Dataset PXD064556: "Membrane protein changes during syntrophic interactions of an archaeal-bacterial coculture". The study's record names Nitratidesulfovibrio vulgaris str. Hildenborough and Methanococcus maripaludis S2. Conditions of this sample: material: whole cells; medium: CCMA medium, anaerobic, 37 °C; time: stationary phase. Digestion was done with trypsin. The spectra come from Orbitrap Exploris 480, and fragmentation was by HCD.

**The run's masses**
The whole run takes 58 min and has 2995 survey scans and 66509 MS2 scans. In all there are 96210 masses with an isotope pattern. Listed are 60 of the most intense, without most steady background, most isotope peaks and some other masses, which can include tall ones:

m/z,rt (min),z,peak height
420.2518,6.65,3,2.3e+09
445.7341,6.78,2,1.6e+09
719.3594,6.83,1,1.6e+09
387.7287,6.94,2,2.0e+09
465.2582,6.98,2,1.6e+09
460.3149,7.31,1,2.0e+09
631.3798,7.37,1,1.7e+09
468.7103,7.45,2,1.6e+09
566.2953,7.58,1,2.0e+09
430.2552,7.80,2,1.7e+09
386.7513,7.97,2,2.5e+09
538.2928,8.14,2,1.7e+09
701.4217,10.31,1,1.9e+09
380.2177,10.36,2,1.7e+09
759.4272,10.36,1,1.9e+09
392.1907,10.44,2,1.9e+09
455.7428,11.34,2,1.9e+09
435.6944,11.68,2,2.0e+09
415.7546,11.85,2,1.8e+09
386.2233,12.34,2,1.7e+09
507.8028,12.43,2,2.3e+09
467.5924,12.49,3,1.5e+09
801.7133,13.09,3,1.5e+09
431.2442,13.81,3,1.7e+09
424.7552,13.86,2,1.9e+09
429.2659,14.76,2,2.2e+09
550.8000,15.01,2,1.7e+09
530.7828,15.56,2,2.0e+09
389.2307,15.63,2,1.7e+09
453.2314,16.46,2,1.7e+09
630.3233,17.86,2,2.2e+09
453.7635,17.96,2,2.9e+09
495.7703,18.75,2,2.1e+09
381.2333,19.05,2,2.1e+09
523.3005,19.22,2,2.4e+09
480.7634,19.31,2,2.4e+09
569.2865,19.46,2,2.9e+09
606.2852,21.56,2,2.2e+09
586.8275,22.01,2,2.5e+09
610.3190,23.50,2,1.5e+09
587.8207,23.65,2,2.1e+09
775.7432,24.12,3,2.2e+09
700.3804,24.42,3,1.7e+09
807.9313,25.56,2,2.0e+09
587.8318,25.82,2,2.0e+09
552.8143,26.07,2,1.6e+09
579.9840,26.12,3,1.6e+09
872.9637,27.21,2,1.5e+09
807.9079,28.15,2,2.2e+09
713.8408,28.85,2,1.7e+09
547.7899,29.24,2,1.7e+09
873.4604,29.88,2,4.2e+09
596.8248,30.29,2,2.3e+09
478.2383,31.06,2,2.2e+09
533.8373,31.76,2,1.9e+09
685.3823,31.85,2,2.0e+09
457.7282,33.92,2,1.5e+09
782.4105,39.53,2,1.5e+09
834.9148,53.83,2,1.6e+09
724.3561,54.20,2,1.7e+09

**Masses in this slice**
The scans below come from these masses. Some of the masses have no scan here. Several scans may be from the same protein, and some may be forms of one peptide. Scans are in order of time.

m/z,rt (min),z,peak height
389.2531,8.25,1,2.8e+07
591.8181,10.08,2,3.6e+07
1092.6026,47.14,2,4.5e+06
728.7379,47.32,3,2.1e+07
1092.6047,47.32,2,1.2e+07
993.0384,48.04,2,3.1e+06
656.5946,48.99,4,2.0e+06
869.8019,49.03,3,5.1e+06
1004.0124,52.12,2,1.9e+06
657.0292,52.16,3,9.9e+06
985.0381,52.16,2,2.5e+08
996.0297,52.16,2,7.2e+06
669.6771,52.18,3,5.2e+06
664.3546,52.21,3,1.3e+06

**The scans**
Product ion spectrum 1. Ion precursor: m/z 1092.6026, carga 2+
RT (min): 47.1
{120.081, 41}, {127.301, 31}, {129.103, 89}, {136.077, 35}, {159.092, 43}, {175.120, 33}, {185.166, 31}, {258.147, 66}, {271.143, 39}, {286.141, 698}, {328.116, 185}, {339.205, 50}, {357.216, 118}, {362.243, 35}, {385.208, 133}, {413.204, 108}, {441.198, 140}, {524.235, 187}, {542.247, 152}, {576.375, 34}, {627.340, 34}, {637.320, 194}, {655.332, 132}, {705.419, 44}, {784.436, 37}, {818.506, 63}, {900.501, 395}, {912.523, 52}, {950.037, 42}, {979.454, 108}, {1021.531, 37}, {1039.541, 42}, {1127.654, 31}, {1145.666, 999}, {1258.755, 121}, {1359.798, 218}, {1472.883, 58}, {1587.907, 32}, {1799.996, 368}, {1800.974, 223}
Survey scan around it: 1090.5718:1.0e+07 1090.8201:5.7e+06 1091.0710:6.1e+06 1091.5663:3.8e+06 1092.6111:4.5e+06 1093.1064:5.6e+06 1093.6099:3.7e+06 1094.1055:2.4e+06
Peptide call: GDLVPDDITIPMVLETLKSK 99%
Protein: Adenylate kinase (adk, Q72AR0, Nitratidesulfovibrio vulgaris)
Identified fragments:
mz,ion
1145.666,y10
286.141,b3
900.501,y16++
1799.996,y16
1359.798,y12
328.116,int. PDD
542.247,int. PDDIT
441.198,int. PDDI
385.208,b4
655.332,int. PDDITI
1258.755,y11
357.216,a4
129.103,y1-H2O
258.147,a3
818.506,y7
1472.883,y13
705.419,y6
950.037,y17++
1039.541,b10
1021.531,b10-H2O
362.243,y3
576.375,y5
1587.907,y14
1127.654,y10-H2O

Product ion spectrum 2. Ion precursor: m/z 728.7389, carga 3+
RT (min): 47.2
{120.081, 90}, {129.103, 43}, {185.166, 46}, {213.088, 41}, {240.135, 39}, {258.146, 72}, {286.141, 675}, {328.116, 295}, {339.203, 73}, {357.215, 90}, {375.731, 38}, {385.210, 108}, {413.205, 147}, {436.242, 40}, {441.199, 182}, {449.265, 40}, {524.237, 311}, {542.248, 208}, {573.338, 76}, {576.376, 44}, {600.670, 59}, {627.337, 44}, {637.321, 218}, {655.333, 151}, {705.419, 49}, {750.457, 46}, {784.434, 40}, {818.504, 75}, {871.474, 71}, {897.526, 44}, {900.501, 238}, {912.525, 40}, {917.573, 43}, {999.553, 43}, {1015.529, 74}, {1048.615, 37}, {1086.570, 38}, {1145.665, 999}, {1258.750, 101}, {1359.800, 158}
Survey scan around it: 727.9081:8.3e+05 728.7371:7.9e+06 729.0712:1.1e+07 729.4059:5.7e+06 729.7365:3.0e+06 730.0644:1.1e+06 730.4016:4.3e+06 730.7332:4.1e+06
The same neutral mass as scan 1, in a different charge state and at about the same time. Shared peaks include that scan's b4, y5, y6, y7, y10, y11, y12 and y16++.
Peptide call: GDLVPDDITIPMVLETLKSK 99%
Protein: Adenylate kinase (adk, Q72AR0, Nitratidesulfovibrio vulgaris)
Identified fragments:
mz,ion
1145.665,y10
286.141,b3
328.116,int. PDD
900.501,y16++
542.248,int. PDDIT
441.199,int. PDDI
1359.800,y12
655.333,int. PDDITI
385.210,b4
1258.750,y11
357.215,a4
573.338,y10++
818.504,y7
258.146,a3
705.419,y6
576.376,y5
129.103,y1-H2O
917.573,y8
213.088,int. PD
1048.615,y9

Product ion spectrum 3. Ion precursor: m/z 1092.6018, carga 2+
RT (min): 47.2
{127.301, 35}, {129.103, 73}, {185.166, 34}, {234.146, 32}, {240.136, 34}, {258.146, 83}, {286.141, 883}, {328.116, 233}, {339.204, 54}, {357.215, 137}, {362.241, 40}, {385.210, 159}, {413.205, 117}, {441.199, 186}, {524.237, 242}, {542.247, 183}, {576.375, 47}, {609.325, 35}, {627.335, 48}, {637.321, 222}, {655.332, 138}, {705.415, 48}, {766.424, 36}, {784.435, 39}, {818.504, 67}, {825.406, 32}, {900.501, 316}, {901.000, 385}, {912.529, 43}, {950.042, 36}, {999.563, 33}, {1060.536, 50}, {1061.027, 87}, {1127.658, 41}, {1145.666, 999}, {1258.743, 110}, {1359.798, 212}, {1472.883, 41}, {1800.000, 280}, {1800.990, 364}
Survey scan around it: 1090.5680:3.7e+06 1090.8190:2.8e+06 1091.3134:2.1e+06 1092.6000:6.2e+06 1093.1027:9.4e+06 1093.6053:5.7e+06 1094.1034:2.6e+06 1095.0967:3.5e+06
The same precursor as scan 1 and at about the same time. Shared peaks include that scan's y7, y10, y11, y12, y13, y16, y16++ and y17++.
Peptide call: GDLVPDDITIPMVLETLKSK 99%
Protein: Adenylate kinase (adk, Q72AR0, Nitratidesulfovibrio vulgaris)
Identified fragments:
mz,ion
1145.666,y10
286.141,b3
901.000,y16++ isotope
1800.990,y16 isotope
900.501,y16++
1800.000,y16
328.116,int. PDD
1359.798,y12
441.199,int. PDDI
542.247,int. PDDIT
385.210,b4
655.332,int. PDDITI
357.215,a4
1258.743,y11
258.146,a3
129.103,y1-H2O
818.504,y7
705.415,y6
576.375,y5
1472.883,y13
1127.658,y10-H2O
362.241,y3
950.042,y17++
825.406,b8
234.146,y2

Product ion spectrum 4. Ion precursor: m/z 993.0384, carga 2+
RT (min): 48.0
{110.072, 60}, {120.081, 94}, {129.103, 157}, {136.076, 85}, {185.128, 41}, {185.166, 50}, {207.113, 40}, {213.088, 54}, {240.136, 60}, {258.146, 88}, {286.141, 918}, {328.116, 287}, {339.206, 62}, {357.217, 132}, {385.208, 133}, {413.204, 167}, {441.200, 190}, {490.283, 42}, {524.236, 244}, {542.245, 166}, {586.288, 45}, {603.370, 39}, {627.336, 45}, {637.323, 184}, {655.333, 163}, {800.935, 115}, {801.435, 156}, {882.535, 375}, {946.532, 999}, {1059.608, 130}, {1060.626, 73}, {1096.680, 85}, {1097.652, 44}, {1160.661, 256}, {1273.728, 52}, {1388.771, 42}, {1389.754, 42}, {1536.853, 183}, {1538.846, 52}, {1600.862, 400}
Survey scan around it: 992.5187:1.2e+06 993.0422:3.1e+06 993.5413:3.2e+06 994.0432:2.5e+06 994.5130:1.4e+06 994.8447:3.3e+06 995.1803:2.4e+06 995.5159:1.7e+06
Compared with scan 3, the neutral mass is about 199.13 Da lighter. Recurring here: that scan's b3 and b4. Shifted by that mass: scan 3's y10 to 946.532 (y8 here), y11 to 1059.608 (y9 here), y12 to 1160.661 (y10 here), y13 to 1273.728 (y11 here), y16 to 1600.862 (y14 here).
Peptide call: GDLVPDDITIPM[Oxidation]VLETLK 99%
Protein: Adenylate kinase (adk, Q72AR0, Nitratidesulfovibrio vulgaris)
Identified fragments:
mz,ion
946.532,y8
286.141,b3
1600.862,y14
882.535,y8-CH4SO
328.116,int. PDD
1160.661,y10
441.200,int. PDDI
1536.853,y14-CH4SO
542.245,int. PDDIT
655.333,int. PDDITI
129.103,y1-H2O
801.435,y14++ isotope
385.208,b4
1059.608,y9
800.935,y14++
258.146,a3
213.088,int. PD
1273.728,y11
586.288,int. PM[Oxidation]VLE
490.283,y4
1388.771,y12
603.370,y5

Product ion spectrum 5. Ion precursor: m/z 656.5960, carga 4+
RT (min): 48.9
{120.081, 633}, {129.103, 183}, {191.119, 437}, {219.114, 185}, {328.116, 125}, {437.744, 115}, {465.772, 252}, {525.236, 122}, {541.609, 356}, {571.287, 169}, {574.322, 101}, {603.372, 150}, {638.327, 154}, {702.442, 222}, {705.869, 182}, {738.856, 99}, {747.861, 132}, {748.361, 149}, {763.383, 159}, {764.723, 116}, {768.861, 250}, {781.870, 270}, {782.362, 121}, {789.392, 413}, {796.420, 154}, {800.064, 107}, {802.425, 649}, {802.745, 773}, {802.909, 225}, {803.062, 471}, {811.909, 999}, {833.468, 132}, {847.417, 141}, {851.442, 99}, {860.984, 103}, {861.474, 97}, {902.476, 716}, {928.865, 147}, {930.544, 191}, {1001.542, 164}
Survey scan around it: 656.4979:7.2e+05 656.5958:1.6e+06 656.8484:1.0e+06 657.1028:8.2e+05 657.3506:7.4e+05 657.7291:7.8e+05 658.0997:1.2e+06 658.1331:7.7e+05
Peptide call: AFIERGDLVPDDITIPMVLETLK with a potassium ion in place of a proton (+37.956 Da) (unlocalised) 90%
Protein: Adenylate kinase (adk, Q72AR0, Nitratidesulfovibrio vulgaris)
Identified fragments:
mz,ion
811.909,y14++
902.476,b8
802.425,y21+++
120.081,Imm-F
191.119,a2
789.392,b7
781.870,b14-H2O++
465.772,y8++
802.909,y14-H2O++
702.442,y6
930.544,y8
219.114,b2
129.103,y1-H2O
705.869,y12++
1001.542,b9
763.383,y13++
603.372,y5
847.417,b15++
782.362,b14-NH3++
764.723,y20+++
851.442,y22+++

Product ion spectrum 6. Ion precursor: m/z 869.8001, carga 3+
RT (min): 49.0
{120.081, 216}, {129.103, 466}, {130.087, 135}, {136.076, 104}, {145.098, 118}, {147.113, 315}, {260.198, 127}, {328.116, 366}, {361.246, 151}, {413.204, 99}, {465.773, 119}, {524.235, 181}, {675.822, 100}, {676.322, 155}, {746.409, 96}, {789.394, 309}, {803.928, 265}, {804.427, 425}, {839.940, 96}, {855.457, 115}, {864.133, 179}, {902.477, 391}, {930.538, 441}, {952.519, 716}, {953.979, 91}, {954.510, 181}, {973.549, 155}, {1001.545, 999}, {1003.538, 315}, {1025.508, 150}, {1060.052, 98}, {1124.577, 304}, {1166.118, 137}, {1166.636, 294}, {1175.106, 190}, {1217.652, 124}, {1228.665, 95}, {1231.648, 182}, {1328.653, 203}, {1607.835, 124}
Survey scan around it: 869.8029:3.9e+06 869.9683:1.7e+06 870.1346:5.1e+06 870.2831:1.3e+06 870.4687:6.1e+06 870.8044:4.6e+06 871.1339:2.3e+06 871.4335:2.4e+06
Peptide call: AFIERGDLVPDDITIPMVLETLK with a sodium ion in place of a proton (+21.982 Da) (unlocalised) 40%; alternatively another sequence or form 60%
Protein: Adenylate kinase (adk, Q72AR0, Nitratidesulfovibrio vulgaris), if the peptide is right
Identified fragments:
mz,ion
1001.545,b9
129.103,y1-H2O
930.538,y8
804.427,y14++ isotope
902.477,b8
147.113,y1
789.394,b7
803.928,y14++
120.081,Imm-F
676.322,b12++ isotope
973.549,a9
361.246,y3
130.087,y1-NH3
260.198,y2
465.773,y8++
675.822,b12++

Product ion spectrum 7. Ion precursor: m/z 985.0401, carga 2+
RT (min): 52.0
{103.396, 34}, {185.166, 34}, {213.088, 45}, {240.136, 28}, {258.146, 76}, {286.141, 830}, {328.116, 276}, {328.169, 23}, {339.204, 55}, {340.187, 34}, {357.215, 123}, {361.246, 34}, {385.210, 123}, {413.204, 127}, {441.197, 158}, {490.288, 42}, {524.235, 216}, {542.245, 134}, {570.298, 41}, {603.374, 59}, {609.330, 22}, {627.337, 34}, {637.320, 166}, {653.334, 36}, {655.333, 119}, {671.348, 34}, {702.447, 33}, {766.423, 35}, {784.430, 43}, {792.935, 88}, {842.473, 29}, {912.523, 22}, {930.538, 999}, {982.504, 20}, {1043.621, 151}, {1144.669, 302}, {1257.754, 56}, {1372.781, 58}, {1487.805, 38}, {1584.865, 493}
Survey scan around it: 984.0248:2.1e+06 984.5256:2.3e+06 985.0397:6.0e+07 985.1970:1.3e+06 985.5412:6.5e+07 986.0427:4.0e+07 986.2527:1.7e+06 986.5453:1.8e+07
Compared with scan 4, the neutral mass is about 16.00 Da lighter. Shared peaks include scan 4's b3, b4, y4 and y5. Moved by the same mass: scan 4's y8 to 930.538, y9 to 1043.621, y10 to 1144.669, y11 to 1257.754, y12 to 1372.781.
Peptide call: GDLVPDDITIPMVLETLK 99%
Protein: Adenylate kinase (adk, Q72AR0, Nitratidesulfovibrio vulgaris)
Identified fragments:
mz,ion
930.538,y8
286.141,b3
1584.865,y14
1144.669,y10
328.116,int. PDD
441.197,int. PDDI
1043.621,y9
542.245,int. PDDIT
385.210,b4
357.215,a4
655.333,int. PDDITI
792.935,y14++
258.146,a3
603.374,y5
1372.781,y12
1257.754,y11
213.088,int. PD
490.288,y4
570.298,int. PMVLE
1487.805,y13
671.348,int. PMVLET
361.246,y3
702.447,y6
842.473,y15++
328.169,int. PMV
912.523,y8-H2O

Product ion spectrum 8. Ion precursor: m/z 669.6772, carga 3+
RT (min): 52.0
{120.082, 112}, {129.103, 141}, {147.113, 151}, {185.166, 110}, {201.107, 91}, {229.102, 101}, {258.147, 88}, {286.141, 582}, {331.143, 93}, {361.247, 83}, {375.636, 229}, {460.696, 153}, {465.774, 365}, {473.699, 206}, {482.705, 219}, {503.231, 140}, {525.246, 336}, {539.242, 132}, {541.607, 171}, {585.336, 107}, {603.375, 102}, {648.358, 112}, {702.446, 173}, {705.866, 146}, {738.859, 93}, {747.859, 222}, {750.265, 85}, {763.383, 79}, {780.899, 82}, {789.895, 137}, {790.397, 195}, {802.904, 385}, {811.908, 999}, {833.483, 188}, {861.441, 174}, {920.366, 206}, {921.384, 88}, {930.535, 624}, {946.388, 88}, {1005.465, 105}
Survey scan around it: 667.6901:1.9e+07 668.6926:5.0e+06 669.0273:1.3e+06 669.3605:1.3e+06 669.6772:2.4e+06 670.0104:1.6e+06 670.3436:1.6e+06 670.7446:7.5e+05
Against scan 7, this peptide measures about 37.94 Da heavier. Recurring here: that scan's b3, y3, y5, y6 and y8. Moved by the same mass, divided by the ion's charge: that scan's y14++ to 811.908, y15++ to 861.441.
Peptide call: GDLVPDDITIPMVLETLK and a calcium ion in place of two protons (+37.947 Da), position not fixed by the fragments 90%
Protein: Adenylate kinase (adk, Q72AR0, Nitratidesulfovibrio vulgaris)
Identified fragments:
mz,ion
811.908,y14++
930.535,y8
286.141,b3
802.904,y14-H2O++
465.774,y8++
833.483,y7
861.441,y15++
702.446,y6
147.113,y1
705.866,y12++
129.103,y1-H2O
603.375,y5
229.102,int. PM
201.107,int. PM-CO
258.147,a3
946.388,b9-H2O
750.265,b7
361.247,y3
763.383,y13++

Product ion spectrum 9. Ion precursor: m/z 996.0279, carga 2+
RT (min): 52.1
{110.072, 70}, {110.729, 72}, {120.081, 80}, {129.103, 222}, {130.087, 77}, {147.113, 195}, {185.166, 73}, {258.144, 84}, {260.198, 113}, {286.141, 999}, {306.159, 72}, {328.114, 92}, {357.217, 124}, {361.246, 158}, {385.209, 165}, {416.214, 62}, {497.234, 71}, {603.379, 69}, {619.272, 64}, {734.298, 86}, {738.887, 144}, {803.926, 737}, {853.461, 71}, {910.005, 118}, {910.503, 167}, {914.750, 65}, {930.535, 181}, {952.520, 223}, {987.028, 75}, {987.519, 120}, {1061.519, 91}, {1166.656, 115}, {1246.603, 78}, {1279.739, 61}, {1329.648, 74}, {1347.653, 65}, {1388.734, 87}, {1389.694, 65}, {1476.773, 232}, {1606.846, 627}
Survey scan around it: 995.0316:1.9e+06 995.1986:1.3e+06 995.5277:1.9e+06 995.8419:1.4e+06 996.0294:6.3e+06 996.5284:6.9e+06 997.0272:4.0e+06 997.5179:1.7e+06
Relative to scan 7, this peptide measures about 21.98 Da heavier. The peaks in common include scan 7's b3, b4, y3, y5 and y8. Moved by the same mass, divided by the ion's charge: scan 7's y14 to 1606.846, y14++ to 803.926, y15++ to 853.461.
Peptide call: GDLVPDDITIPMVLETLK plus a sodium ion in place of a proton (+21.982 Da), site not determined 90%
Protein: Adenylate kinase (adk, Q72AR0, Nitratidesulfovibrio vulgaris)
Identified fragments:
mz,ion
286.141,b3
803.926,y14++
1606.846,y14
129.103,y1-H2O
147.113,y1
930.535,y8
910.503,y16++ isotope
385.209,b4
361.246,y3
357.217,a4
987.519,precursor-NH3++
910.005,y16++
260.198,y2
1061.519,b10
734.298,b7
258.144,a3
130.087,y1-NH3
987.028,precursor-H2O++
853.461,y15++
603.379,y5

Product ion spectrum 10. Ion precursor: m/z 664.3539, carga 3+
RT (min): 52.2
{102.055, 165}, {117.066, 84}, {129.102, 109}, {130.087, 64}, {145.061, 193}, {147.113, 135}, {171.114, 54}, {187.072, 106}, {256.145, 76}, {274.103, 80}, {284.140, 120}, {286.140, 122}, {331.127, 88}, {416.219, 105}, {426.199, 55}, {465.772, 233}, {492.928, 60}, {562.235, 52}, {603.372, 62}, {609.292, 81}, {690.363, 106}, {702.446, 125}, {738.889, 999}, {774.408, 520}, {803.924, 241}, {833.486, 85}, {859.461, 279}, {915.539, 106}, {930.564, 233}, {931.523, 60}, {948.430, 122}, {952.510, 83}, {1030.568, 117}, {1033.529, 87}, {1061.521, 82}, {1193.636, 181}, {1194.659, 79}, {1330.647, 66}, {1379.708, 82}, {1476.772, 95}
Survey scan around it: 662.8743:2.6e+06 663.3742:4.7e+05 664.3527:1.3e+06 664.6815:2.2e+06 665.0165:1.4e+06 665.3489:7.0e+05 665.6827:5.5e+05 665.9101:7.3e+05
Peptide call: GDLVPDDITIPMVLETLK + a sodium ion in place of a proton (+21.982 Da) (site open) 40%; alternatively another sequence or form 60%
Protein: Adenylate kinase (adk, Q72AR0, Nitratidesulfovibrio vulgaris), if the peptide is right
Identified fragments:
mz,ion
803.924,y14++
465.772,y8++
145.061,a2
102.055,Imm-E
147.113,y1
702.446,y6
286.140,b3
948.430,b9
129.102,y1-H2O
833.486,y7
1061.521,b10
130.087,y1-NH3
603.372,y5

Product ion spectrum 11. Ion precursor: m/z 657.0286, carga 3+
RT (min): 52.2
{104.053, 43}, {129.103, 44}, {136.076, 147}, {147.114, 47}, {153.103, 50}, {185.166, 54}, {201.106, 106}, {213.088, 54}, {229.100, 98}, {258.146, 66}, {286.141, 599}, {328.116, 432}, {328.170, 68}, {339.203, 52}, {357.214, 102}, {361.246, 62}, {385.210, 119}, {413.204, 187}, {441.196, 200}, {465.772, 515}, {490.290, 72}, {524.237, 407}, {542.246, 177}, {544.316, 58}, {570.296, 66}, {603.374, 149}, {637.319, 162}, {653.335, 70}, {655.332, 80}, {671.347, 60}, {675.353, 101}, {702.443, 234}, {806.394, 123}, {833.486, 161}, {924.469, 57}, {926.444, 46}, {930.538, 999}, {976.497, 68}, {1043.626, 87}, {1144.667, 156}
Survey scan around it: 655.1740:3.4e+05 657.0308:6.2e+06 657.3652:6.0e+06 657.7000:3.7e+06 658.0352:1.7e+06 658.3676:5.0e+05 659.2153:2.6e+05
Same neutral mass as scan 7, in a different charge state and at about the same time. Recurring here: that scan's b4, y3, y4, y5, y6, y8, y9 and y10.
Peptide call: GDLVPDDITIPMVLETLK 99%
Protein: Adenylate kinase (adk, Q72AR0, Nitratidesulfovibrio vulgaris)
Identified fragments:
mz,ion
930.538,y8
286.141,b3
465.772,y8++
328.116,int. PDD
702.443,y6
542.246,int. PDDIT
833.486,y7
1144.667,y10
603.374,y5
385.210,b4
201.106,int. PM-CO
357.214,a4
229.100,int. PM
1043.626,y9
655.332,int. PDDITI
490.290,y4
328.170,int. PMV
570.296,int. PMVLE
258.146,a3
361.246,y3
671.347,int. PMVLET
213.088,int. PD
147.114,y1
926.444,b9
129.103,y1-H2O
104.053,Imm-M

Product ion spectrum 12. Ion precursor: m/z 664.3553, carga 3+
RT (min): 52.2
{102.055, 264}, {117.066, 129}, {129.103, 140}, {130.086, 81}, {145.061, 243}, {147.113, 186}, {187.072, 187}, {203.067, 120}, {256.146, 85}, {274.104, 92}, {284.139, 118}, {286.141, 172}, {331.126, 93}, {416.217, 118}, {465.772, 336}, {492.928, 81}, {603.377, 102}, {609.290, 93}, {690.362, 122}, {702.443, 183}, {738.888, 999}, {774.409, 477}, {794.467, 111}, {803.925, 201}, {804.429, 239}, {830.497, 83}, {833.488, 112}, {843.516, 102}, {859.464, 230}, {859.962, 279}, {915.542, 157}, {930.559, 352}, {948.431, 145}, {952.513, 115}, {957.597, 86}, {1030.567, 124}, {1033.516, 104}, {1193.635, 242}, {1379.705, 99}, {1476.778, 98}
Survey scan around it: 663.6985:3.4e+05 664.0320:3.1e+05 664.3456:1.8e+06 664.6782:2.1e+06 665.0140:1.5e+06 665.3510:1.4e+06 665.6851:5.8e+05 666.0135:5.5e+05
Peptide call: GDLVPDDITIPMVLETLK plus a sodium ion in place of a proton (+21.982 Da), site not determined 40%; alternatively another sequence or form 60%
Protein: Adenylate kinase (adk, Q72AR0, Nitratidesulfovibrio vulgaris), if the peptide is right
Identified fragments:
mz,ion
465.772,y8++
102.055,Imm-E
145.061,a2
804.429,y14++ isotope
803.925,y14++
147.113,y1
702.443,y6
286.141,b3
948.431,b9
129.103,y1-H2O
833.488,y7
603.377,y5
130.086,y1-NH3

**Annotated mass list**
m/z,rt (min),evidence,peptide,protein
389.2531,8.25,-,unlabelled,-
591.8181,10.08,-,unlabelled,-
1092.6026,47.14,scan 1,GDLVPDDITIPMVLETLKSK,adk
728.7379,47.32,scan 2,GDLVPDDITIPMVLETLKSK,adk
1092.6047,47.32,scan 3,GDLVPDDITIPMVLETLKSK,adk
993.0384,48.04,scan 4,GDLVPDDITIPM[Oxidation]VLETLK,adk
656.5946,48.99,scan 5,"AFIERGDLVPDDITIPMVLETLK plus a potassium ion in place of a proton (+37.956 Da), site not determined",adk
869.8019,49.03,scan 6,AFIERGDLVPDDITIPMVLETLK with a sodium ion in place of a proton (+21.982 Da) (unlocalised) (only a guess),"adk, if the peptide is right"
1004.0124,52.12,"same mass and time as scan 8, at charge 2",GDLVPDDITIPMVLETLK with a calcium ion in place of two protons (+37.947 Da) (unlocalised),adk
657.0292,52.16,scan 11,GDLVPDDITIPMVLETLK,adk
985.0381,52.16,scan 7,GDLVPDDITIPMVLETLK,adk
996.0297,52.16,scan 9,GDLVPDDITIPMVLETLK + a sodium ion in place of a proton (+21.982 Da) (site open),adk
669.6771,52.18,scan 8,"GDLVPDDITIPMVLETLK plus a calcium ion in place of two protons (+37.947 Da), site not determined",adk
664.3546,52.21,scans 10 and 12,GDLVPDDITIPMVLETLK with a sodium ion in place of a proton (+21.982 Da); the site is not settled (only a guess),"adk, if the peptide is right"

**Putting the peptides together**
- Scans 1, 2, 3, 4, 5, 7, 8, 9 and 11: 3 peptides of Adenylate kinase (adk, Q72AR0, Nitratidesulfovibrio vulgaris). These scans cover residues 51-75 of its 223 residues. Scans 6, 10 and 12 may belong here too.